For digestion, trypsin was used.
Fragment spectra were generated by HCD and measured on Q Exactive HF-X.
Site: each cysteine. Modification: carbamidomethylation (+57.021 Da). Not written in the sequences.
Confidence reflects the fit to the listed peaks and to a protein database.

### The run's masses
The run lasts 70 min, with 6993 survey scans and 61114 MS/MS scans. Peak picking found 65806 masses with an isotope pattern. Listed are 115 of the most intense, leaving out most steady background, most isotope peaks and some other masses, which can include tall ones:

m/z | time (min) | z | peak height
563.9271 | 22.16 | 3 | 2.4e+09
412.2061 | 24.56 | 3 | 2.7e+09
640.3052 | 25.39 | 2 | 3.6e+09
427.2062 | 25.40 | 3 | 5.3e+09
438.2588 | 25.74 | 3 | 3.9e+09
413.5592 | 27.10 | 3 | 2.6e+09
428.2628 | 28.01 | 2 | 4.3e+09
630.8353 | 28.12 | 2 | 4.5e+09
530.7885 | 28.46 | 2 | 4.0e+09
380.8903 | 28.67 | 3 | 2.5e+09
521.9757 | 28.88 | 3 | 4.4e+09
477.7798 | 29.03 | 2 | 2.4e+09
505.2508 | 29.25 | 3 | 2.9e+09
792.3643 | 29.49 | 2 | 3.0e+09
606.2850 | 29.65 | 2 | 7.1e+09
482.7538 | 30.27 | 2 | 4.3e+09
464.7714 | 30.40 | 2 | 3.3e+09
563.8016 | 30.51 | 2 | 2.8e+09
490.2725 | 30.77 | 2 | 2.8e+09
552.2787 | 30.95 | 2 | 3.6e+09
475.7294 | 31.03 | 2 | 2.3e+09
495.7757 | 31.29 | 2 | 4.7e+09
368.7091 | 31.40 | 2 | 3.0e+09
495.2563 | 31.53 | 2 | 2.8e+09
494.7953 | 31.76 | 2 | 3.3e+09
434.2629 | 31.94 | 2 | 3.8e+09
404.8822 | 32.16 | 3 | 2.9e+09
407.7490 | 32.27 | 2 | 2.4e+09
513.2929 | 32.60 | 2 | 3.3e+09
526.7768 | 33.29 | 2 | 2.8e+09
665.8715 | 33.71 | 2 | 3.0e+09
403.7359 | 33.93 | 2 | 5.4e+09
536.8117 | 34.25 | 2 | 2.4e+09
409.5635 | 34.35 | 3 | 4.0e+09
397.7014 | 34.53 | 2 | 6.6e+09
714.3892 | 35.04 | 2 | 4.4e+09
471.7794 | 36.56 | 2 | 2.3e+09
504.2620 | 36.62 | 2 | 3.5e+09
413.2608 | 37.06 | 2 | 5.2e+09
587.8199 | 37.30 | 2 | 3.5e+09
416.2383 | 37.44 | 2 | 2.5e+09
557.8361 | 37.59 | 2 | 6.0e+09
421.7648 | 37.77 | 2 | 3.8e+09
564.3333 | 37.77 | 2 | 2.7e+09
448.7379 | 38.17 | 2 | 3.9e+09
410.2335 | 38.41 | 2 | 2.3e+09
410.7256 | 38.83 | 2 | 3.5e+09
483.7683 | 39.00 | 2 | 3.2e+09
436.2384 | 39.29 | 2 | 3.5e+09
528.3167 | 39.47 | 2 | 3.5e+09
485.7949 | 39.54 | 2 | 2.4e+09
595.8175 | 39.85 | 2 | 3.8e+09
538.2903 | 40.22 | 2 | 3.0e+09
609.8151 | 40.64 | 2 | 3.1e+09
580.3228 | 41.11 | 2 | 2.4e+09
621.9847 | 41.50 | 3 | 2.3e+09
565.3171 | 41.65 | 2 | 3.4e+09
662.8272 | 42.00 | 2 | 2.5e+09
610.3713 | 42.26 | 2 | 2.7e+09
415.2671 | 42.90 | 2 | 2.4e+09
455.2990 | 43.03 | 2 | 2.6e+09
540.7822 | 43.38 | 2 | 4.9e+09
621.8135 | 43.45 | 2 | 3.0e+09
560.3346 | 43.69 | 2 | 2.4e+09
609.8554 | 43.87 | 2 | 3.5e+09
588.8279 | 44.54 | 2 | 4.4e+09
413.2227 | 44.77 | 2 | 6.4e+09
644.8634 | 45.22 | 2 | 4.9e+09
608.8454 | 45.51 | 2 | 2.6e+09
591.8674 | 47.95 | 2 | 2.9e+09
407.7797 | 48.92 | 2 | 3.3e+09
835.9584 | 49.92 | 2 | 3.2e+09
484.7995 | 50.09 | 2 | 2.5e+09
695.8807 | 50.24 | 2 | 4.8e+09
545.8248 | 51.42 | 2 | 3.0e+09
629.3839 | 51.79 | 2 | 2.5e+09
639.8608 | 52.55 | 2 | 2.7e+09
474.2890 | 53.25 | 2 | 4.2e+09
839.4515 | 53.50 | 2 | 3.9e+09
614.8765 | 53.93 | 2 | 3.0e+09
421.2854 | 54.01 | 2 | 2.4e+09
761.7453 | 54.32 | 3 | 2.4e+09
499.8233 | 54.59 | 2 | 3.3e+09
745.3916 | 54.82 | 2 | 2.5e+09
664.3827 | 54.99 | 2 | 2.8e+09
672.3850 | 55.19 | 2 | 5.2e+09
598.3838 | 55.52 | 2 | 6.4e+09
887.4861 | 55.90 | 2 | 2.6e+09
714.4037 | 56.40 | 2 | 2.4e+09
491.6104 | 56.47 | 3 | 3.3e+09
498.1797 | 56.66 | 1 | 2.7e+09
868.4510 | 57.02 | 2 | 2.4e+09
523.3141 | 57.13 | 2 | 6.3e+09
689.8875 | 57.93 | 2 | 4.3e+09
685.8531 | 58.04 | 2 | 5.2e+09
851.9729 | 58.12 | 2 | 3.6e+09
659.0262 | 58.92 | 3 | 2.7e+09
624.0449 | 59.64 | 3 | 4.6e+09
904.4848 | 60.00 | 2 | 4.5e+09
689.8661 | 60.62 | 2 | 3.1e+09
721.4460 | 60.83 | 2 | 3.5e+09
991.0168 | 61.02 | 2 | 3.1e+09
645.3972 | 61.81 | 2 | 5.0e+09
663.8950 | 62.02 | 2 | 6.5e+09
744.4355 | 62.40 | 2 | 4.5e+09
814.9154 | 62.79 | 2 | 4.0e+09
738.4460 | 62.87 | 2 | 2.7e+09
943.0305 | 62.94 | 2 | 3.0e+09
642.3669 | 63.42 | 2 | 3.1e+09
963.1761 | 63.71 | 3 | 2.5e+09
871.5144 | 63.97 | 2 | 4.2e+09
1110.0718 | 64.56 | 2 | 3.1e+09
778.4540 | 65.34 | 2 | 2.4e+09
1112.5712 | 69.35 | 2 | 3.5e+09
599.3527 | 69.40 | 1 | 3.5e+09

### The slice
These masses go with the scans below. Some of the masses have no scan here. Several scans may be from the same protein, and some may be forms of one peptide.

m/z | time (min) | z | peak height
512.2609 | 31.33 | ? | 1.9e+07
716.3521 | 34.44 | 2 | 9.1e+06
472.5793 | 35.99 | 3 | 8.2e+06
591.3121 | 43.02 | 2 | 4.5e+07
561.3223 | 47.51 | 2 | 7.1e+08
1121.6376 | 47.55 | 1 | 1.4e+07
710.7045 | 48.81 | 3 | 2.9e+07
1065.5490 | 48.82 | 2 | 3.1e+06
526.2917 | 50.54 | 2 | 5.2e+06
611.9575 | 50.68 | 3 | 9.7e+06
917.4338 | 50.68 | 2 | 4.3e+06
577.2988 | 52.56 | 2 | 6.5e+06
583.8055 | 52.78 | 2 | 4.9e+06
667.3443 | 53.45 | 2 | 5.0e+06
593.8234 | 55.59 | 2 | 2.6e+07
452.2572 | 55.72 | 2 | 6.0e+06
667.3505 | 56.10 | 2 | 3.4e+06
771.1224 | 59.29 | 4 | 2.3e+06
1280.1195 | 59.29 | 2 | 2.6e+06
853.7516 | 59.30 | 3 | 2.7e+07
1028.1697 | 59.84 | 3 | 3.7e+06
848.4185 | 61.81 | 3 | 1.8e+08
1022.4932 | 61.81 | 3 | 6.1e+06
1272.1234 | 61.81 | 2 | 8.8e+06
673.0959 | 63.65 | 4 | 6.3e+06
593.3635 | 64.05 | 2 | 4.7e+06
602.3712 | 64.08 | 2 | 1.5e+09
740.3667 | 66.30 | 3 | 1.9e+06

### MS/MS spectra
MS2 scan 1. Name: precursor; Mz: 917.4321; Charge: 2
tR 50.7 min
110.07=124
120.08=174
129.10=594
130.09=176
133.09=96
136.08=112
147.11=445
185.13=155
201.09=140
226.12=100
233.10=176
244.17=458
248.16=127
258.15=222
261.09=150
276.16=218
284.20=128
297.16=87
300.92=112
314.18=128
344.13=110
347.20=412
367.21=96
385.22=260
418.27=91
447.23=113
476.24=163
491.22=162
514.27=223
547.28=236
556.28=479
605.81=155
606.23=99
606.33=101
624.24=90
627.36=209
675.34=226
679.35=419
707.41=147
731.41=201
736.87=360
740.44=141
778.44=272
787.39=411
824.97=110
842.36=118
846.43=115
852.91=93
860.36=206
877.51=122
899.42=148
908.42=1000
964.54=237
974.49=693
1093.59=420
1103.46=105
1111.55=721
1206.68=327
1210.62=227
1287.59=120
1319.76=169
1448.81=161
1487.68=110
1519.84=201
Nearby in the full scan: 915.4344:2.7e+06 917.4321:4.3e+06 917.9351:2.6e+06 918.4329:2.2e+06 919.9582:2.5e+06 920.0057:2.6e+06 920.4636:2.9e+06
Possible peptides: {"EMTN[Deamidated]FVHGADALAEAEK": 0.99}
Peak annotations: {"110.07": "H immonium", "120.08": "F immonium", "129.10": "y1-H2O", "130.09": "y1-NH3", "147.11": "y1", "185.13": "internal-AL", "201.09": "internal-AE", "233.10": "a2", "258.15": "y2-H2O", "261.09": "b2", "276.16": "y2", "344.13": "b3-H2O", "347.20": "y3", "476.24": "y4", "547.28": "y5", "556.28": "y11++", "605.81": "y12++", "606.23": "b5-H2O", "624.24": "b5", "679.35": "y13++", "731.41": "y7", "736.87": "y14++", "787.39": "y15++", "842.36": "b7-H2O", "846.43": "y8", "852.91": "y16++", "860.36": "b7", "908.42": "prec-H2O++", "974.49": "y10", "1103.46": "b10", "1111.55": "y11", "1210.62": "y12", "1287.59": "b12", "1487.68": "b14"}

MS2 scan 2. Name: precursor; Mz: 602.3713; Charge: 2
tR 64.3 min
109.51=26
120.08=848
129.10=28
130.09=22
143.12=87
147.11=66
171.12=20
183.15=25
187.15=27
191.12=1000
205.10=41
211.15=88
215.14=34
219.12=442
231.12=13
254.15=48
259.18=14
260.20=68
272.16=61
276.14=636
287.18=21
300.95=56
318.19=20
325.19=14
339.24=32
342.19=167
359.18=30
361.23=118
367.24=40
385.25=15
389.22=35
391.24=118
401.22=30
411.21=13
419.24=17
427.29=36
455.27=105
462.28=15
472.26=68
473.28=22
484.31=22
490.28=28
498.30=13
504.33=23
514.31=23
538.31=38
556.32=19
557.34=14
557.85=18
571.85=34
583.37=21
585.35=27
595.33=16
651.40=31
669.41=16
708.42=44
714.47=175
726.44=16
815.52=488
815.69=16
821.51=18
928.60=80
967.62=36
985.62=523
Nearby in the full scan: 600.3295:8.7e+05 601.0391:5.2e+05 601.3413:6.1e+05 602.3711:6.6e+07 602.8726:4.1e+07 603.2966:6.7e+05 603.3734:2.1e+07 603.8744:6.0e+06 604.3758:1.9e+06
Possible peptides: {"AFGLTIPLMLK": 0.99}
Peak annotations: {"120.08": "F immonium", "129.10": "y1-H2O", "130.09": "y1-NH3", "143.12": "internal-GL-CO", "147.11": "y1", "171.12": "internal-GL", "183.15": "internal-IP-CO", "187.15": "internal-LT-CO", "191.12": "a2", "205.10": "internal-FG", "211.15": "internal-IP", "215.14": "internal-LT", "219.12": "b2", "254.15": "internal-GLT-H2O", "260.20": "y2", "272.16": "internal-GLT", "276.14": "b3", "318.19": "internal-FGL", "342.19": "internal-PLM", "361.23": "a4", "385.25": "internal-GLTI", "389.22": "b4", "391.24": "y3", "419.24": "internal-FGLT", "455.27": "internal-IPLM", "462.28": "a5", "472.26": "b5-H2O", "484.31": "y9-H2O++", "490.28": "b5", "504.33": "y4", "557.85": "y10-H2O++", "585.35": "b6-H2O", "714.47": "y6", "815.52": "y7", "928.60": "y8", "967.62": "y9-H2O", "985.62": "y9"}

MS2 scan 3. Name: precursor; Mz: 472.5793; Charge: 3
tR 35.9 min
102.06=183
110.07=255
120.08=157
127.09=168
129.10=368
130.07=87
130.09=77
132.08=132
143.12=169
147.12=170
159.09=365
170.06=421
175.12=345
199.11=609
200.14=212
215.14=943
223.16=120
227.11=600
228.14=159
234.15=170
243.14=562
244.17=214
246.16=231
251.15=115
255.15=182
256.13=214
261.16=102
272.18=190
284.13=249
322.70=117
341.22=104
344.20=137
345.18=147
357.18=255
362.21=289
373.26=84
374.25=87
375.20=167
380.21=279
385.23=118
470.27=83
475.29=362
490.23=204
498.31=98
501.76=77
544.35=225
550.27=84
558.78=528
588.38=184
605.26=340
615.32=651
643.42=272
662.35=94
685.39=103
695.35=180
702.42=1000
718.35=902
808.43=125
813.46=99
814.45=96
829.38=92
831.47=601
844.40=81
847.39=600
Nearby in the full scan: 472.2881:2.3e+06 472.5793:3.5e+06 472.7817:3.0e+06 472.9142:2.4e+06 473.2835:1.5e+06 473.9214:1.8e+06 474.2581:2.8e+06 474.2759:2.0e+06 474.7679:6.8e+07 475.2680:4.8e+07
Possible peptides: {"WLNQDDRDVVR": 0.99}
Peak annotations: {"159.09": "W immonium", "175.12": "y1", "272.18": "a2", "322.70": "y5++", "373.26": "y3", "380.21": "y6++", "501.76": "y8++", "550.27": "y9-NH3++", "558.78": "y9++", "615.32": "y10++"}

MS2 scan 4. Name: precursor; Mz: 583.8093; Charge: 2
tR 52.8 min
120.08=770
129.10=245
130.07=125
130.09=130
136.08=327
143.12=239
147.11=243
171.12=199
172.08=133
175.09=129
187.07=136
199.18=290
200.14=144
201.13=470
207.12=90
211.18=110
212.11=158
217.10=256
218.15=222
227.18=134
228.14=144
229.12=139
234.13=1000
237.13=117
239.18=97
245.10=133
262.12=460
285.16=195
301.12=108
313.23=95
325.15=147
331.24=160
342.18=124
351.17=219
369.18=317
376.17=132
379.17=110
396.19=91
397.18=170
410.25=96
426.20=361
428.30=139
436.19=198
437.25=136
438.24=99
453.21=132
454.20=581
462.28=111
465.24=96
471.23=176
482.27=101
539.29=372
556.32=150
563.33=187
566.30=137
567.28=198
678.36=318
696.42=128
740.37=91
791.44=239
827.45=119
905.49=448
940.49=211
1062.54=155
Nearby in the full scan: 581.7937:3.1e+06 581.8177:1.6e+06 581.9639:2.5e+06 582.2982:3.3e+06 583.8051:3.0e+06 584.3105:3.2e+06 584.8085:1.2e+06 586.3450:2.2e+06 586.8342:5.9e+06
Possible peptides: {"NFNIN[Deamidated]TMLAK": 0.99}
Peak annotations: {"120.08": "F immonium", "129.10": "y1-H2O", "130.09": "y1-NH3", "147.11": "y1", "200.14": "y2-H2O", "201.13": "y2-NH3", "218.15": "y2", "234.13": "a2", "245.10": "b2-NH3", "262.12": "b2", "313.23": "y3-H2O", "331.24": "y3", "376.17": "b3", "462.28": "y4", "563.33": "y5", "678.36": "y6", "791.44": "y7", "905.49": "y8"}

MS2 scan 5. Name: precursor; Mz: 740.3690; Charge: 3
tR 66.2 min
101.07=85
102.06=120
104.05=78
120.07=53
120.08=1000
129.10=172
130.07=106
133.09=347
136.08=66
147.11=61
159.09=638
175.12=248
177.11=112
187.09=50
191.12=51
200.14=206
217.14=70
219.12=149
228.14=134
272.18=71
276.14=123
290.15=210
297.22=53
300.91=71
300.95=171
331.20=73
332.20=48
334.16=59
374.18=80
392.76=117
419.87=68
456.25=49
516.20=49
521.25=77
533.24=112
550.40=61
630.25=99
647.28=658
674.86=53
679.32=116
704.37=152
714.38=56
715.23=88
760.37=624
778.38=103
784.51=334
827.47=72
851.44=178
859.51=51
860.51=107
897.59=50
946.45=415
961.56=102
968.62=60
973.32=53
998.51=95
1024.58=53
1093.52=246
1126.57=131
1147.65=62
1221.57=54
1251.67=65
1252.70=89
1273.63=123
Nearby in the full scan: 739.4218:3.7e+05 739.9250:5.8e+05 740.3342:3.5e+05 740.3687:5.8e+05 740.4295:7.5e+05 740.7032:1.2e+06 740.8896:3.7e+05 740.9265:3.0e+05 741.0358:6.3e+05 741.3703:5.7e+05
Possible peptides: {"KTTPFEFFQFWLNQDDR": 0.99}
Peak annotations: {"101.07": "Q immonium", "102.06": "E immonium", "120.08": "F immonium", "159.09": "W immonium", "175.12": "y1", "200.14": "internal-LN-CO", "228.14": "internal-LN", "276.14": "internal-FQ", "290.15": "y2", "331.20": "b3", "334.16": "internal-FW", "374.18": "internal-PFE", "521.25": "internal-PFEF", "533.24": "y4", "630.25": "y5-NH3", "647.28": "y5", "704.37": "b6", "760.37": "y6", "851.44": "b7", "946.45": "y7", "998.51": "b8", "1093.52": "y8", "1126.57": "b9", "1221.57": "y9"}

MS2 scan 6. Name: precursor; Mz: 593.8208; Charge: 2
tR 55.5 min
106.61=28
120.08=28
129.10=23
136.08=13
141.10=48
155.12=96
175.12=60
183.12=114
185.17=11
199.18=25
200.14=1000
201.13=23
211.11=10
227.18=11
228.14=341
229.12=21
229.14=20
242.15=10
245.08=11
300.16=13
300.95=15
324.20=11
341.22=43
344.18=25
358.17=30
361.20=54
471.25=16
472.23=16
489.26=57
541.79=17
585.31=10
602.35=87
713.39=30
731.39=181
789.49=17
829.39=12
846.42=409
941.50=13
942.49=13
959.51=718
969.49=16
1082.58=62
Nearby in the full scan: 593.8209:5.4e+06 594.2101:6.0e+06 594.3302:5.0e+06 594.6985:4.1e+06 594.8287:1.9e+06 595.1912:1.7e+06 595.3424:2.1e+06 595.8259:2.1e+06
Possible peptides: {"NIIDELQWR": 0.99}
Peak annotations: {"175.12": "y1", "199.18": "internal-II-CO", "200.14": "a2", "211.11": "b2-NH3", "227.18": "internal-II", "228.14": "b2", "242.15": "internal-LQ", "245.08": "internal-DE", "324.20": "b3-NH3", "341.22": "b3", "344.18": "y2-NH3", "358.17": "internal-IDE", "361.20": "y2", "471.25": "y7-H2O++", "472.23": "y3-NH3", "489.26": "y3", "585.31": "prec-NH3++", "602.35": "y4", "713.39": "y5-H2O", "731.39": "y5", "829.39": "y6-NH3", "846.42": "y6", "941.50": "y7-H2O", "942.49": "y7-NH3", "959.51": "y7"}

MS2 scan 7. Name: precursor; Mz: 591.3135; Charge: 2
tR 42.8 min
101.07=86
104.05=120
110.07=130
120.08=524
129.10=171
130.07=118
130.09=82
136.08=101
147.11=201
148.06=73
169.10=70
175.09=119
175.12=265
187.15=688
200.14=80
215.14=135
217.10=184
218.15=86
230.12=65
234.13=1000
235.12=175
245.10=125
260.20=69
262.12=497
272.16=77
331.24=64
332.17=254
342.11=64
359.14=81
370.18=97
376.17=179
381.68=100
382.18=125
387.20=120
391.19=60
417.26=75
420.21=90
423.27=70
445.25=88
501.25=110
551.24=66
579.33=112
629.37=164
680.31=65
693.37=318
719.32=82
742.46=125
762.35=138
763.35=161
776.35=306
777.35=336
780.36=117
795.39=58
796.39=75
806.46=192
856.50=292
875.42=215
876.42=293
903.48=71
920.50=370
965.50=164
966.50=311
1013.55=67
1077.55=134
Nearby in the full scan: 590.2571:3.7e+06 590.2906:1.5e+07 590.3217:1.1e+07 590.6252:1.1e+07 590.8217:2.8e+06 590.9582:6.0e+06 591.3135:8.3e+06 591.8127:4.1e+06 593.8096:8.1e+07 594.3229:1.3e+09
Against scan 4, this peptide measures about 15.01 Da heavier. Recurring here: that scan's b2, b3, y1, y2 and y3. Moved by the same mass: that scan's y6 to 693.37, y7 to 806.46, y8 to 920.50.
Possible peptides: {"NFNINTM[Oxidation]LAK": 0.99}
Peak annotations: {"104.05": "M immonium", "120.08": "F immonium", "129.10": "y1-H2O", "130.09": "y1-NH3", "147.11": "y1", "200.14": "y2-H2O", "218.15": "y2", "234.13": "a2", "245.10": "b2-NH3", "262.12": "b2", "331.24": "y3", "359.14": "b3-NH3", "376.17": "b3", "579.33": "y5", "629.37": "y6-CH4SO", "693.37": "y6", "742.46": "y7-CH4SO", "806.46": "y7", "856.50": "y8-CH4SO", "903.48": "y8-NH3", "920.50": "y8"}
Looks chimeric with: HPANMQTIVGSMNPDR [z=3] - y1 175.12, b2 235.12, y3 387.20, b4 420.21, y4 501.25, y6 719.32, y7 776.35, b7 780.36, y8 875.42

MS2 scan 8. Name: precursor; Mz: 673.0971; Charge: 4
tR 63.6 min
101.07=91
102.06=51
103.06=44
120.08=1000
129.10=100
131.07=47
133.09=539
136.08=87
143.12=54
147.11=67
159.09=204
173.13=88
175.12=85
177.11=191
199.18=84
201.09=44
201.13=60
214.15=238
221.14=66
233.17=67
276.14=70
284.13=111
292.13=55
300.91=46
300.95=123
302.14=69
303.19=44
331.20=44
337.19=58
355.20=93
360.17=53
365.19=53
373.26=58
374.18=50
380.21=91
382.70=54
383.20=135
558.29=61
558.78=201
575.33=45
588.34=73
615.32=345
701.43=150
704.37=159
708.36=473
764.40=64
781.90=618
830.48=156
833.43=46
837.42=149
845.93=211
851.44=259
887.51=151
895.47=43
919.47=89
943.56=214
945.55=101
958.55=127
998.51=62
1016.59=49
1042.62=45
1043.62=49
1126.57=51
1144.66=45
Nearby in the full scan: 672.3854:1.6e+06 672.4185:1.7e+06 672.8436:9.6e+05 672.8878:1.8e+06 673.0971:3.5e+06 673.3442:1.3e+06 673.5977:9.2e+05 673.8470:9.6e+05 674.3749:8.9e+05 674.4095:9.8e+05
Possible peptides: {"KTTPFEFFQFWLNQDDRDVVR at M+1": 0.99}
Peak annotations: {"101.07": "Q immonium", "102.06": "E immonium", "120.08": "F immonium", "159.09": "W immonium", "175.12": "y1", "276.14": "internal-FQ", "331.20": "b3", "373.26": "y3", "374.18": "internal-PFE", "380.21": "y6++", "558.78": "y9++", "575.33": "b5", "615.32": "y10++", "704.37": "b6", "708.36": "y11++", "781.90": "y12++", "833.43": "b7-H2O", "837.42": "y13-NH3++", "845.93": "y13++", "851.44": "b7", "919.47": "y14++", "998.51": "b8", "1126.57": "b9"}

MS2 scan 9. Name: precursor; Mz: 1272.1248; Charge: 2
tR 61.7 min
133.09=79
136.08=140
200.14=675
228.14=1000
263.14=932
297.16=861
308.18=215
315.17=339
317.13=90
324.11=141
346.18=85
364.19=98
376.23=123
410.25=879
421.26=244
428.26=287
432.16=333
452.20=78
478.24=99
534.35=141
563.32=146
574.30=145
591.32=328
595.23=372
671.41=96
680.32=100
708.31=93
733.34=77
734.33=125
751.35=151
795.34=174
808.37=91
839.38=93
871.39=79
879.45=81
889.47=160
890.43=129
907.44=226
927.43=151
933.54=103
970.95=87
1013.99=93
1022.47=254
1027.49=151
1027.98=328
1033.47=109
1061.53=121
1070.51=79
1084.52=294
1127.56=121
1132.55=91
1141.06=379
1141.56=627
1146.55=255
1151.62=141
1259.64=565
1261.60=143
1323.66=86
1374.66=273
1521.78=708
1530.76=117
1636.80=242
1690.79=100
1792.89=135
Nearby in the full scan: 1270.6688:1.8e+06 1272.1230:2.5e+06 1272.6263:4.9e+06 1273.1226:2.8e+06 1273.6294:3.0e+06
Possible peptides: {"NISLYCGVDPTGDSMHIGHLIPF": 0.99}
Peak annotations: {"136.08": "Y immonium", "200.14": "a2", "228.14": "b2", "263.14": "y2", "297.16": "b3-H2O", "308.18": "internal-HIG", "315.17": "b3", "317.13": "internal-CGV", "324.11": "internal-YC", "346.18": "internal-SLY-H2O", "364.19": "internal-SLY", "376.23": "y3", "410.25": "b4-H2O", "421.26": "internal-IGHL", "428.26": "b4", "432.16": "internal-CGVD", "563.32": "a5", "574.30": "b5-NH3", "591.32": "b5", "733.34": "b6-H2O", "734.33": "b6-NH3", "751.35": "b6", "808.37": "b7", "879.45": "a8", "907.44": "b8", "933.54": "y8", "1022.47": "b9", "1084.52": "b20++", "1132.55": "b21-NH3++", "1141.06": "b21++", "1151.62": "y10", "1323.66": "y12", "1521.78": "y14", "1636.80": "y15", "1792.89": "y17"}

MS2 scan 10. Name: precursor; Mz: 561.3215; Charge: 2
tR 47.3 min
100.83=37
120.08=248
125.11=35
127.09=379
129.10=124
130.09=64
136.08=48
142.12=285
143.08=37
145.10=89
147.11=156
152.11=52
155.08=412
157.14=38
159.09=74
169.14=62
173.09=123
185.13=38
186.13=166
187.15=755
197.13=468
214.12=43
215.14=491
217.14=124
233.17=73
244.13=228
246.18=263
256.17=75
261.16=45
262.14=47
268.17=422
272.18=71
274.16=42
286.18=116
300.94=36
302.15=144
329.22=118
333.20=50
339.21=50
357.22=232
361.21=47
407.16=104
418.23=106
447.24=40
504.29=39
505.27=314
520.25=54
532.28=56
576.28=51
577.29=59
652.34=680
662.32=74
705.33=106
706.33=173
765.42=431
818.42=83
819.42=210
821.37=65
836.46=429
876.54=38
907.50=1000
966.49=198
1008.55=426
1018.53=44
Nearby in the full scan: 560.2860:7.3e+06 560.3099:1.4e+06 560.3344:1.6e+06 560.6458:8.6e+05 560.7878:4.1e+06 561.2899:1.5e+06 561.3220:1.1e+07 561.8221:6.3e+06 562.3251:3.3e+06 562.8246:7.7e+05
Possible peptides: {"ITAALFSGDVK": 0.99}
Peak annotations: {"120.08": "F immonium", "129.10": "y1-H2O", "130.09": "y1-NH3", "143.08": "internal-AA", "145.10": "internal-TA-CO", "147.11": "y1", "157.14": "internal-AL-CO", "173.09": "internal-TA", "185.13": "internal-AL", "187.15": "a2", "197.13": "b2-H2O", "215.14": "b2", "233.17": "internal-LF-CO", "244.13": "y5-H2O++", "246.18": "y2", "256.17": "internal-AAL", "261.16": "internal-LF", "268.17": "b3-H2O", "286.18": "b3", "329.22": "a4", "339.21": "b4-H2O", "357.22": "b4", "361.21": "y3", "407.16": "internal-FSGD", "418.23": "y4", "505.27": "y5", "652.34": "y6", "765.42": "y7", "836.46": "y8", "907.50": "y9", "1008.55": "y10"}
Looks chimeric with: GPFLEENWK [z=2] - b2 155.08, b3 302.15, y2 333.20, y3 447.24, y4 576.28, y5 705.33, y6 818.42

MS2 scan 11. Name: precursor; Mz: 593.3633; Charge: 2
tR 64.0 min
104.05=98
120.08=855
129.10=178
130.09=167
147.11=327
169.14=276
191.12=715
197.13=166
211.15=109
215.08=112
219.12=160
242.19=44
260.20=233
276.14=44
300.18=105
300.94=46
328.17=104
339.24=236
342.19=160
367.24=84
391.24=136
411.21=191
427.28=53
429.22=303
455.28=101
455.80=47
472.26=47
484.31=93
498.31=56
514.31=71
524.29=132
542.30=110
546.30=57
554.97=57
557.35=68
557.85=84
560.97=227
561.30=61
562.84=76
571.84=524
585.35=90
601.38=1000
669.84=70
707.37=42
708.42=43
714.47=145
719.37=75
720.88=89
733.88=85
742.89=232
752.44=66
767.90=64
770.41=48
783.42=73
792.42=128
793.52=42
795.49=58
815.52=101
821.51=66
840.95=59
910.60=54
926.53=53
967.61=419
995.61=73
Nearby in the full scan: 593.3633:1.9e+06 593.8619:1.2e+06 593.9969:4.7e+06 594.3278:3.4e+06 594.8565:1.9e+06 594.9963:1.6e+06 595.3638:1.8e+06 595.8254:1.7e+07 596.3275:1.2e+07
Relative to scan 2, the neutral mass is about 18.02 Da lighter. Shared peaks include scan 2's b2, b3, y1, y2, y3 and y6. Moved by the same mass: scan 2's b5 to 472.26, y8 to 910.60, y9 to 967.61.
Possible peptides: {"AFGLT[Dehydrated]IPLMLK": 0.60}
Peak annotations: {"104.05": "M immonium", "120.08": "F immonium", "129.10": "y1-H2O", "130.09": "y1-NH3", "147.11": "y1", "169.14": "internal-LT[Dehydrated]-CO", "191.12": "a2", "197.13": "internal-LT[Dehydrated]", "211.15": "internal-IP", "219.12": "b2", "242.19": "y2-H2O", "260.20": "y2", "276.14": "b3", "342.19": "internal-PLM", "367.24": "internal-GLT[Dehydrated]I", "391.24": "y3", "455.28": "internal-IPLM", "455.80": "y8++", "472.26": "b5", "484.31": "y9++", "557.35": "a6", "557.85": "y10++", "585.35": "b6", "601.38": "y5", "714.47": "y6", "795.49": "b8", "910.60": "y8", "926.53": "b9", "967.61": "y9"}

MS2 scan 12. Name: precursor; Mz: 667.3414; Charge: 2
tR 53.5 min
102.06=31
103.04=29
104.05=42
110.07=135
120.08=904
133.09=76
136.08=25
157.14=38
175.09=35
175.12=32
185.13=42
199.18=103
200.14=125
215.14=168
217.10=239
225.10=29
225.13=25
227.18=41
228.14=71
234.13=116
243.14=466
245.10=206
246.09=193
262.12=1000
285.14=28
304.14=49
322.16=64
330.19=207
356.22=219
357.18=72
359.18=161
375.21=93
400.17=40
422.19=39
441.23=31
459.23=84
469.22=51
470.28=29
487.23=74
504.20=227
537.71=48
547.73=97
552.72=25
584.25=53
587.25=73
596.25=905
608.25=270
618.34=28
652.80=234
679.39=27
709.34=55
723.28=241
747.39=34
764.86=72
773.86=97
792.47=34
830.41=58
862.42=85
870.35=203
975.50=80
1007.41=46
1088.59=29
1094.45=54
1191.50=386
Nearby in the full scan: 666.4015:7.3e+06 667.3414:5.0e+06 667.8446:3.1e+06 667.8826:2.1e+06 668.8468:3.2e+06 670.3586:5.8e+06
Possible peptides: {"MNIIDELQW[Oxidation]R": 0.40}
Peak annotations: {"102.06": "E immonium", "104.05": "M immonium", "175.12": "y1", "246.09": "b2", "359.18": "y2-H2O", "618.34": "y4", "747.39": "y5", "862.42": "y6", "975.50": "y7", "1088.59": "y8"}

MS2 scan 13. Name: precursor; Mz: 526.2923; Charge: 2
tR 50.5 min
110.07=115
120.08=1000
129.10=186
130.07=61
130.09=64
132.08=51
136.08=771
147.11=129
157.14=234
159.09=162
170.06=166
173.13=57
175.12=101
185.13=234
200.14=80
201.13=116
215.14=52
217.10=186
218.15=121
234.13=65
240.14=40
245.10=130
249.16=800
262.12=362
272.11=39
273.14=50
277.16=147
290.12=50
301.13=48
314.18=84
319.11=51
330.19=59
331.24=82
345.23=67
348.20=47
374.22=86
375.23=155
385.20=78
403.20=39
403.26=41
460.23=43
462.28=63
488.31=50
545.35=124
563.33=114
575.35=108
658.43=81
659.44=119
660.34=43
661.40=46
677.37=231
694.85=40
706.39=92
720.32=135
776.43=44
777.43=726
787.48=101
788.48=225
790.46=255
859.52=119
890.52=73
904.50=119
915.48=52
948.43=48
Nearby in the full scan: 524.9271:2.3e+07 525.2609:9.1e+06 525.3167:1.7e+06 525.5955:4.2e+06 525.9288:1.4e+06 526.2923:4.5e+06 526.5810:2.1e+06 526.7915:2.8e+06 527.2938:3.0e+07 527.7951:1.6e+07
Compared with scan 4, this peptide measures about 115.03 Da lighter. Recurring here: scan 4's y1, y2, y3, y4 and y5. Moved by the same mass: that scan's y8 to 790.46 (y7 here).
Possible peptides: {"FNINTMLAK": 0.99}
Peak annotations: {"120.08": "F immonium", "129.10": "y1-H2O", "130.09": "y1-NH3", "147.11": "y1", "200.14": "y2-H2O", "201.13": "y2-NH3", "218.15": "y2", "234.13": "a2", "245.10": "b2-NH3", "262.12": "b2", "330.19": "y6-H2O++", "331.24": "y3", "460.23": "internal-INTM", "462.28": "y4", "563.33": "y5", "677.37": "y6", "790.46": "y7", "904.50": "y8"}

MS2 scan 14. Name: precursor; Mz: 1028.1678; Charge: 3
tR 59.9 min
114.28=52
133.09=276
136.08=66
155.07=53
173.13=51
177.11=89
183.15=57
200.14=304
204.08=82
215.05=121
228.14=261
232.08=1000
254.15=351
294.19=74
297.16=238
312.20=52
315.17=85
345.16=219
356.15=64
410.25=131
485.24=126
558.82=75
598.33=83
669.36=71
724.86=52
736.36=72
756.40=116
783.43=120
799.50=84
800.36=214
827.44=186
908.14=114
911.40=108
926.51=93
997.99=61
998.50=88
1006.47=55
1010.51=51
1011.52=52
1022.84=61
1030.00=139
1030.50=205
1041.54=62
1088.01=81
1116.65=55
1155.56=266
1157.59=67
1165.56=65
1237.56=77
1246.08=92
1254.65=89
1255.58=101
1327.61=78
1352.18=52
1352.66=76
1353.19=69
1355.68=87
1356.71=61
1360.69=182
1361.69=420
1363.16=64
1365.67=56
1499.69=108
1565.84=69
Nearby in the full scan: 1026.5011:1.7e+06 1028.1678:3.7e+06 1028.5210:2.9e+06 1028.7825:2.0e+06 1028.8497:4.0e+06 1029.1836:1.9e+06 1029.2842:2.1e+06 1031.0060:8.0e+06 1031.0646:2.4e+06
Possible peptides: {"NISLYCGVDPTGDSMHIGHLIPFMM[Oxidation]MK at M+2": 0.20, "NISLYCGVDPTGDSMHIGHLIPFM[Oxidation]MMK at M+2": 0.20, "NISLYCGVDPTGDSMHIGHLIPFMMM[Oxidation]K at M+2": 0.20}
Peak annotations for the first candidate: {"136.08": "Y immonium", "200.14": "a2", "228.14": "b2", "297.16": "b3-H2O", "315.17": "b3", "410.25": "b4-H2O", "736.36": "y6-CH4SO", "800.36": "y6", "997.99": "y18-CH4SO++", "998.50": "y18-CH4SO++ M+1", "1030.00": "y18++", "1030.50": "y18++ M+1", "1165.56": "y21++"}

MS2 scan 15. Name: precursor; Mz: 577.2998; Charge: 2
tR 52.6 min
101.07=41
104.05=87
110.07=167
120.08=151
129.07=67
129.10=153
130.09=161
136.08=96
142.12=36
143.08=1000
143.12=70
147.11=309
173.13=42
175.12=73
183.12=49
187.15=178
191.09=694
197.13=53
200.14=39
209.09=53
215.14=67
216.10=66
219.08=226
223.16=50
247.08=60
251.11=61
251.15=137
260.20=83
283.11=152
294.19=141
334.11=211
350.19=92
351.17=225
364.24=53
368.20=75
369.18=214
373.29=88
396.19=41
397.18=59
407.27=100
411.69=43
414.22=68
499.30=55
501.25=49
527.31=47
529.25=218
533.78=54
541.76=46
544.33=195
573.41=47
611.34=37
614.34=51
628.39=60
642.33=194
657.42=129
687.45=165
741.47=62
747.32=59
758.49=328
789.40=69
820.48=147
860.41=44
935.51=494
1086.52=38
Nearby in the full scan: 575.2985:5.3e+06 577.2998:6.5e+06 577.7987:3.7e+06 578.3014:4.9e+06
Possible peptides: {"SMDYLHLFK": 0.99}
Peak annotations: {"104.05": "M immonium", "110.07": "H immonium", "120.08": "F immonium", "129.10": "y1-H2O", "130.09": "y1-NH3", "136.08": "Y immonium", "147.11": "y1", "191.09": "a2", "219.08": "b2", "223.16": "internal-LH-CO", "247.08": "internal-MD", "251.15": "internal-LH", "294.19": "y2", "334.11": "b3", "364.24": "internal-LHL", "407.27": "y3", "414.22": "internal-YLH", "527.31": "y4-NH3", "529.25": "internal-DYLH", "533.78": "y8++", "544.33": "y4", "657.42": "y5", "747.32": "b6", "820.48": "y6", "860.41": "b7", "935.51": "y7"}

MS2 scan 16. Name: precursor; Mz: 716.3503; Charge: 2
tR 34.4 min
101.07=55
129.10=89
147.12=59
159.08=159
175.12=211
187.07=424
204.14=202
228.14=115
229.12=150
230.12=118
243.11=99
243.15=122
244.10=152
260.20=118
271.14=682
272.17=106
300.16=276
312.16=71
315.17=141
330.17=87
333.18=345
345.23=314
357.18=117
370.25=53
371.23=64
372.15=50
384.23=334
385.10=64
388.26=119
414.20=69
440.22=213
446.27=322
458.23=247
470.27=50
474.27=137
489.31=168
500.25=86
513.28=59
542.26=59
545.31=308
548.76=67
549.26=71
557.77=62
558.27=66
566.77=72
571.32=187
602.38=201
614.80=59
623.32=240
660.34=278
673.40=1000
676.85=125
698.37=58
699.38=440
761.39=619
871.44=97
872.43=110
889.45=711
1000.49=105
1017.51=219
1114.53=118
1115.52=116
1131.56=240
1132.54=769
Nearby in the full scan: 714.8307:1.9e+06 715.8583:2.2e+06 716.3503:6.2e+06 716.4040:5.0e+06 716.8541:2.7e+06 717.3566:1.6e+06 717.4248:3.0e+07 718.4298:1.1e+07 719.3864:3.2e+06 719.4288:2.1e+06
Possible peptides: {"DAIN[Deamidated]QQTDAEGLR": 0.90, "DAINQQTDAEGLR at M+1": 0.10}
Peak annotations for the first candidate: {"101.07": "Q immonium", "159.08": "a2", "175.12": "y1", "187.07": "b2", "229.12": "internal-IN[Deamidated]", "230.12": "internal-QT", "244.10": "internal-N[Deamidated]Q", "272.17": "a3", "300.16": "b3", "345.23": "y3", "357.18": "internal-IN[Deamidated]Q", "372.15": "internal-N[Deamidated]QQ", "474.27": "y4", "500.25": "y9-H2O++", "545.31": "y5", "557.77": "y10-H2O++", "566.77": "y10++", "614.80": "y11-NH3++", "623.32": "y11++", "660.34": "y6", "761.39": "y7", "871.44": "y8-H2O", "872.43": "y8-NH3", "889.45": "y8", "1000.49": "y9-NH3", "1017.51": "y9", "1114.53": "y10-H2O", "1115.52": "y10-NH3", "1132.54": "y10"}

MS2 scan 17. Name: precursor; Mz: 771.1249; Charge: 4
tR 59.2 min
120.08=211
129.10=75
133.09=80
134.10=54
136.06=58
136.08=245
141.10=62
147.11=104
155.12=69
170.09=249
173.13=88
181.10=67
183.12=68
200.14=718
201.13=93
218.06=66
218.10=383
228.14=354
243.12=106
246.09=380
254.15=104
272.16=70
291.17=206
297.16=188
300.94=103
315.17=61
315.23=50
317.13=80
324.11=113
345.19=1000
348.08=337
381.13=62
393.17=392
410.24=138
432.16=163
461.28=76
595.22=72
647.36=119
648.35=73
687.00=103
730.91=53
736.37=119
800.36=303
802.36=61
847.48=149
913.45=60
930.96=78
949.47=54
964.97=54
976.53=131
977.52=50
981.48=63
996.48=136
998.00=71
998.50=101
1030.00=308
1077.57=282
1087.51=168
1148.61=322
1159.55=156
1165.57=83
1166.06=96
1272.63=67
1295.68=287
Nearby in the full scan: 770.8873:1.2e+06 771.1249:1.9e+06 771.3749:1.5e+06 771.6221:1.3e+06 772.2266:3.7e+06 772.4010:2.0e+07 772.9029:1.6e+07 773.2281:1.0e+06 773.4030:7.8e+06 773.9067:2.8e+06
Possible peptides: {"NISLYCGVDPTGDSMHIGHLIPFMM[Oxidation]MK at M+1": 0.35, "NISLYCGVDPTGDSMHIGHLIPFMMM[Oxidation]K at M+1": 0.25, "NISLYCGVDPTGDSMHIGHLIPFM[Oxidation]MMK at M+1": 0.25}
Peak annotations for the first candidate: {"120.08": "F immonium", "129.10": "y1-H2O", "136.08": "Y immonium", "147.11": "y1", "200.14": "a2", "228.14": "b2", "297.16": "b3-H2O", "315.17": "b3", "317.13": "internal-CGV", "381.13": "internal-YCG", "410.24": "b4-H2O", "432.16": "internal-CGVD", "687.00": "y18+++", "800.36": "y6", "913.45": "y7", "930.96": "y16++", "949.47": "y17-CH4SO++", "981.48": "y17++", "998.00": "y18-CH4SO++", "998.50": "y18-CH4SO++ M+1", "1030.00": "y18++", "1087.51": "y19++", "1165.57": "y21++"}

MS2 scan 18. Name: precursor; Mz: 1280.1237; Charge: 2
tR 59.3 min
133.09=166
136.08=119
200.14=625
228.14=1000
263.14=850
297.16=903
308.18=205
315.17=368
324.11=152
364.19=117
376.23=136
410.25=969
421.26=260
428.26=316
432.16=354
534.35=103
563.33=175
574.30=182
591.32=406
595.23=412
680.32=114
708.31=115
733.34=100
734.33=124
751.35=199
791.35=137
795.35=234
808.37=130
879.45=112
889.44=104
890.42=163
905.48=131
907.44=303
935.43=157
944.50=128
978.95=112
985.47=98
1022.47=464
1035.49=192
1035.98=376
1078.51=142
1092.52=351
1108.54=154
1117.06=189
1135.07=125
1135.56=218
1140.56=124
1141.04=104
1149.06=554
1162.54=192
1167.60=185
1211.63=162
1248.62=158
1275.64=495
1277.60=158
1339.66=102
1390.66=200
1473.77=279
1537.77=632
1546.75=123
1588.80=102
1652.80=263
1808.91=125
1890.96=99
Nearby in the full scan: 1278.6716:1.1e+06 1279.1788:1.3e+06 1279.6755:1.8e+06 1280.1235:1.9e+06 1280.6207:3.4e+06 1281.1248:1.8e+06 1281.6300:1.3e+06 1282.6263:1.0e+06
Relative to scan 9, this peptide measures about 16.00 Da heavier. Shared peaks include that scan's b4, b5, b6, b7, b8, b9, y2 and y3. Shifted by that mass, divided by the ion's charge: scan 9's b20++ to 1092.52, b21++ to 1149.06, y12 to 1339.66, y14 to 1537.77, y15 to 1652.80.
Possible peptides: {"NISLYCGVDPTGDSM[Oxidation]HIGHLIPF": 0.95}
Peak annotations: {"136.08": "Y immonium", "200.14": "a2", "228.14": "b2", "263.14": "y2", "297.16": "b3-H2O", "308.18": "internal-HIG", "315.17": "b3", "324.11": "internal-YC", "364.19": "internal-SLY", "376.23": "y3", "410.25": "b4-H2O", "421.26": "internal-IGHL", "428.26": "b4", "432.16": "internal-CGVD", "563.33": "a5", "574.30": "b5-NH3", "591.32": "b5", "733.34": "b6-H2O", "734.33": "b6-NH3", "751.35": "b6", "791.35": "b7-NH3", "808.37": "b7", "879.45": "a8", "889.44": "b8-H2O", "890.42": "b8-NH3", "907.44": "b8", "1022.47": "b9", "1035.98": "b19++", "1092.52": "b20++", "1149.06": "b21++", "1277.60": "b12", "1339.66": "y12", "1473.77": "y14-CH4SO", "1537.77": "y14", "1588.80": "y15-CH4SO", "1652.80": "y15"}

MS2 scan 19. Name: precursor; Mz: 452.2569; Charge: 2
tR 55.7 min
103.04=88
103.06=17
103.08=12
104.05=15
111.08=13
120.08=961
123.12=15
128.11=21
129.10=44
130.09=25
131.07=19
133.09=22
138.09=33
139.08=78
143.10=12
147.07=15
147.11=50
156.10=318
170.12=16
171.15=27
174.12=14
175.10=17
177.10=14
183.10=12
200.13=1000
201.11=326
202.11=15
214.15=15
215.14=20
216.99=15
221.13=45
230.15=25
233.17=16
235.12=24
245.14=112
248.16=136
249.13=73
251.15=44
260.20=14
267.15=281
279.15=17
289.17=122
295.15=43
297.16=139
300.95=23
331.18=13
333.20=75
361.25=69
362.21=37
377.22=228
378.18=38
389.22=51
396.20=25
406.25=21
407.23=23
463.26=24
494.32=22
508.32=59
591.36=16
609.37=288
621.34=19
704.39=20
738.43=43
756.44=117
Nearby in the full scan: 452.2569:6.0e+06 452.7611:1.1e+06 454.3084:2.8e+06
Possible peptides: {"FFTFLTK": 0.99}
Peak annotations: {"120.08": "F immonium", "129.10": "y1-H2O", "130.09": "y1-NH3", "147.11": "y1", "230.15": "y2-H2O", "248.16": "y2", "267.15": "a2", "295.15": "b2", "361.25": "y3", "362.21": "internal-TFL", "378.18": "b3-H2O", "396.20": "b3", "463.26": "internal-TFLT", "508.32": "y4", "591.36": "y5-H2O", "609.37": "y5", "738.43": "y6-H2O", "756.44": "y6"}

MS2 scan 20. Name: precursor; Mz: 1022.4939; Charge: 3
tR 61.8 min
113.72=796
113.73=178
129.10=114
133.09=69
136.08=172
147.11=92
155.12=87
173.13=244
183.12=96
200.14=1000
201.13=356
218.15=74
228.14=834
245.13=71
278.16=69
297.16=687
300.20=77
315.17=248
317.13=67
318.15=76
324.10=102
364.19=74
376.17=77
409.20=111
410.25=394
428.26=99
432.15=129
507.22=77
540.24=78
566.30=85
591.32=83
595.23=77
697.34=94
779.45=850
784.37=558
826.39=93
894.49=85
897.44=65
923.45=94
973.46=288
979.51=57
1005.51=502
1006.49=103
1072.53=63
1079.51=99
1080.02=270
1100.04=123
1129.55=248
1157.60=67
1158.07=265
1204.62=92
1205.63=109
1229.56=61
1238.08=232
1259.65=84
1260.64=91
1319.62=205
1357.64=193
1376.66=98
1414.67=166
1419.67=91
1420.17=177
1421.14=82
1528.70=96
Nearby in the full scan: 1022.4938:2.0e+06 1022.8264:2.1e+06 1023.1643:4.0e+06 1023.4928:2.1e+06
Possible peptides: {"NISLYCGVDPTGDSMHIGHLIPFMMMK at M+1": 0.99}
Peak annotations: {"129.10": "y1-H2O", "136.08": "Y immonium", "147.11": "y1", "173.13": "internal-IS-CO", "183.12": "internal-IS-H2O", "200.14": "a2", "201.13": "internal-IS", "228.14": "b2", "245.13": "internal-PF", "278.16": "y2", "297.16": "b3-H2O", "315.17": "b3", "317.13": "internal-CGV", "324.10": "internal-YC", "364.19": "internal-SLY", "376.17": "internal-PFM", "409.20": "y3", "410.25": "b4-H2O", "428.26": "b4", "507.22": "internal-PFMM", "540.24": "y4", "591.32": "b5", "784.37": "y6", "1079.51": "y19++", "1080.02": "y19++ M+1", "1204.62": "y10", "1205.63": "y10 M+1"}

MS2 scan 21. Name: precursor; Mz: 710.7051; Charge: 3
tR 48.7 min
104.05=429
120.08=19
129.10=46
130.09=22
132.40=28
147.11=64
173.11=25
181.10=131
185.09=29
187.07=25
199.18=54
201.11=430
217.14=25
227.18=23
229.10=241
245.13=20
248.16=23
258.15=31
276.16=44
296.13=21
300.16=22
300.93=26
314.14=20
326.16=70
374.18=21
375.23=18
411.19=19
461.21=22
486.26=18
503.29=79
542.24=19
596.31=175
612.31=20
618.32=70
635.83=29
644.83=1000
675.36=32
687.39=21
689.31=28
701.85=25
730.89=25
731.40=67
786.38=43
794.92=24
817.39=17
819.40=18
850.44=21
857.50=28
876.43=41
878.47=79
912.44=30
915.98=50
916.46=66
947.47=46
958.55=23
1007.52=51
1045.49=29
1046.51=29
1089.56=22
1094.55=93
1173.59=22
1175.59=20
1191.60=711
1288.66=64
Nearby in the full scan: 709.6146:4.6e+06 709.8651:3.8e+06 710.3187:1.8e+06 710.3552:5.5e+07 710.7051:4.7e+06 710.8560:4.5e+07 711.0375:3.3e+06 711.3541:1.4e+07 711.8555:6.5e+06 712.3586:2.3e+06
Relative to scan 16, this peptide measures about 698.41 Da heavier. Recurring here: scan 16's b2 and b3. Moved by the same mass, divided by the ion's charge: scan 16's y10++ to 915.98 (y16++ here).
Possible peptides: {"DAINQQTDAEGLRELVETK": 0.90}
Peak annotations: {"129.10": "y1-H2O", "130.09": "y1-NH3", "147.11": "y1", "187.07": "b2", "248.16": "y2", "300.16": "b3", "730.89": "y13++", "794.92": "y14++", "819.40": "b15-NH3++", "850.44": "y15-NH3++", "915.98": "y16++"}
Looks chimeric with: MPPSEFIDQVEK [z=2] - b2 229.10, y2 276.16, b3 326.16, y3 375.23, y4 503.29, b5 542.24, y5 618.32, y7 878.47, y8 1007.52, y9 1094.55, y10 1191.60, y11 1288.66

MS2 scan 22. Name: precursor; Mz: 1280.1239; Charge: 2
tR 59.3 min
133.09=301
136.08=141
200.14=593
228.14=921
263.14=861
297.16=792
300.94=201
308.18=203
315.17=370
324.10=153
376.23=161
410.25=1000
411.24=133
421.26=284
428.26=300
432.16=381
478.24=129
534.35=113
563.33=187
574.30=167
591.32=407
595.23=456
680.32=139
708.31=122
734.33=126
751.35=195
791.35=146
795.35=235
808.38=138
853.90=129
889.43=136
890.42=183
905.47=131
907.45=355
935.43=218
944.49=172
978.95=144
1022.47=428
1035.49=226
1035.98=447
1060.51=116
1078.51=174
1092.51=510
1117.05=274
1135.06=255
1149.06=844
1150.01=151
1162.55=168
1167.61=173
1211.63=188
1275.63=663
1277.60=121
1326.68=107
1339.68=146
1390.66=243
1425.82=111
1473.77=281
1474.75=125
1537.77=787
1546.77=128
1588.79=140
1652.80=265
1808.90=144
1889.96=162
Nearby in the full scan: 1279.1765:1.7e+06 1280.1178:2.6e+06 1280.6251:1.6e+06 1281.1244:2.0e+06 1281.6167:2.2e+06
The same precursor as scan 18 and at about the same time. Recurring here: that scan's b9, b12, b20++, b21++, y2, y3, y14 and y15.
Possible peptides: {"NISLYCGVDPTGDSM[Oxidation]HIGHLIPF": 0.95}
Peak annotations: {"136.08": "Y immonium", "200.14": "a2", "228.14": "b2", "263.14": "y2", "297.16": "b3-H2O", "308.18": "internal-HIG", "315.17": "b3", "324.10": "internal-YC", "376.23": "y3", "410.25": "b4-H2O", "421.26": "internal-IGHL", "428.26": "b4", "432.16": "internal-CGVD", "563.33": "a5", "574.30": "b5-NH3", "591.32": "b5", "734.33": "b6-NH3", "751.35": "b6", "791.35": "b7-NH3", "808.38": "b7", "889.43": "b8-H2O", "890.42": "b8-NH3", "907.45": "b8", "1022.47": "b9", "1092.51": "b20++", "1149.06": "b21++", "1167.61": "y10", "1277.60": "b12", "1473.77": "y14-CH4SO", "1537.77": "y14", "1588.79": "y15-CH4SO", "1652.80": "y15", "1808.90": "y17"}

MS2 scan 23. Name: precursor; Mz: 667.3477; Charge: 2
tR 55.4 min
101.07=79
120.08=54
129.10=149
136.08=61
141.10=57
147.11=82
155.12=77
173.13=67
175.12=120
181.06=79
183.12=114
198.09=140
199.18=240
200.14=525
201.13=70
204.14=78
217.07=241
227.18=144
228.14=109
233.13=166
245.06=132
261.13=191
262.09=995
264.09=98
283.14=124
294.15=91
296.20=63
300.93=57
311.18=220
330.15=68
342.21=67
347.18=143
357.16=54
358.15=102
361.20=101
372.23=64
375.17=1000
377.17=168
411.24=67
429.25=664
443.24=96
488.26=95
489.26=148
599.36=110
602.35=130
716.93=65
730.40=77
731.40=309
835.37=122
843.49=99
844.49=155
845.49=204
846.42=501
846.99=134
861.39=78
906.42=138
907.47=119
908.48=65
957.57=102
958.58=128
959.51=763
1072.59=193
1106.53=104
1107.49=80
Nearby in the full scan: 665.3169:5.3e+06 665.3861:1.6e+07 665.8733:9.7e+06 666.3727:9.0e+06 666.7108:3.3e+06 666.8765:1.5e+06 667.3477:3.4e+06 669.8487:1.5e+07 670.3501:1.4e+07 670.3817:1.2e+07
Relative to scan 6, the neutral mass is about 147.05 Da heavier. Shared peaks include scan 6's y1, y2, y3, y4, y5, y6 and y7.
Possible peptides: {"M[Oxidation]NIIDELQWR": 0.90}
Peak annotations: {"101.07": "Q immonium", "175.12": "y1", "198.09": "b2-CH4SO", "199.18": "internal-II-CO", "200.14": "internal-NI-CO", "227.18": "internal-II", "228.14": "internal-NI", "245.06": "b2-NH3", "262.09": "b2", "311.18": "b3-CH4SO", "342.21": "internal-IID", "347.18": "a3", "357.16": "b3-H2O", "358.15": "b3-NH3", "361.20": "y2", "375.17": "b3", "488.26": "b4", "489.26": "y3", "602.35": "y4", "731.40": "y5", "846.42": "y6", "959.51": "y7", "1072.59": "y8"}

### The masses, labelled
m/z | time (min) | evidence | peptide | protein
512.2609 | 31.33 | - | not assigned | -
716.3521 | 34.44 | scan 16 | DAIN[Deamidated]QQTDAEGLR | tyrS
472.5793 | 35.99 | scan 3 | WLNQDDRDVVR | tyrS
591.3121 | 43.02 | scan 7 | NFNINTM[Oxidation]LAK | tyrS
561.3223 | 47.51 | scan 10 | ITAALFSGDVK | tyrS
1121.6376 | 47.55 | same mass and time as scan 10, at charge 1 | ITAALFSGDVK | tyrS
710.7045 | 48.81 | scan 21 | DAINQQTDAEGLRELVETK | tyrS
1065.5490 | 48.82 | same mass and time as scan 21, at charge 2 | DAINQQTDAEGLRELVETK | tyrS
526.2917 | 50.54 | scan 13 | FNINTMLAK | tyrS
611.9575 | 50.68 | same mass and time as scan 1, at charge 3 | EMTN[Deamidated]FVHGADALAEAEK | tyrS
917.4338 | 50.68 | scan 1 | EMTN[Deamidated]FVHGADALAEAEK | tyrS
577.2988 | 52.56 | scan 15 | SMDYLHLFK | tyrS
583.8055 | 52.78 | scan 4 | NFNIN[Deamidated]TMLAK | tyrS
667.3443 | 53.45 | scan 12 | MNIIDELQW[Oxidation]R (only a guess) | tyrS, if the peptide is right
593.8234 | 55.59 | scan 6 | NIIDELQWR | tyrS
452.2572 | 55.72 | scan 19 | FFTFLTK | tyrS
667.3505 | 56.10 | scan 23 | M[Oxidation]NIIDELQWR | tyrS
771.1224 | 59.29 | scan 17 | NISLYCGVDPTGDSMHIGHLIPFMM[Oxidation]MK at M+1 (site uncertain) | tyrS
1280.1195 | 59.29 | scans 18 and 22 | NISLYCGVDPTGDSM[Oxidation]HIGHLIPF | tyrS
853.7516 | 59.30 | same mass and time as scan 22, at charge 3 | NISLYCGVDPTGDSM[Oxidation]HIGHLIPF | tyrS
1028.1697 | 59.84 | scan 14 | NISLYCGVDPTGDSMHIGHLIPFMM[Oxidation]MK at M+2 (only a guess) | tyrS, if the peptide is right
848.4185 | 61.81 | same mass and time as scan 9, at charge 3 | NISLYCGVDPTGDSMHIGHLIPF | tyrS
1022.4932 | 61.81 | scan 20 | NISLYCGVDPTGDSMHIGHLIPFMMMK at M+1 | tyrS
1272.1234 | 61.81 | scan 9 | NISLYCGVDPTGDSMHIGHLIPF | tyrS
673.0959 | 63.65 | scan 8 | KTTPFEFFQFWLNQDDRDVVR at M+1 | tyrS
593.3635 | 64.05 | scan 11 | AFGLT[Dehydrated]IPLMLK (uncertain) | tyrS, if the peptide is right
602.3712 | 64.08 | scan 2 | AFGLTIPLMLK | tyrS
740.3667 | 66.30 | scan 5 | KTTPFEFFQFWLNQDDR | tyrS

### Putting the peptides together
- Scans 1, 2, 3, 4, 5, 6, 7, 8, 9, 10, 13, 15, 16, 17, 18, 19, 20, 21, 22 and 23: 16 peptides of Tyrosine--tRNA ligase (tyrS, A0A2R8A3N8). These scans cover residues 1-56, 141-150, 173-181, 215-225, 245-265, 269-275 and 301-328 of its 419 residues. Scans 11, 12 and 14 may belong here too.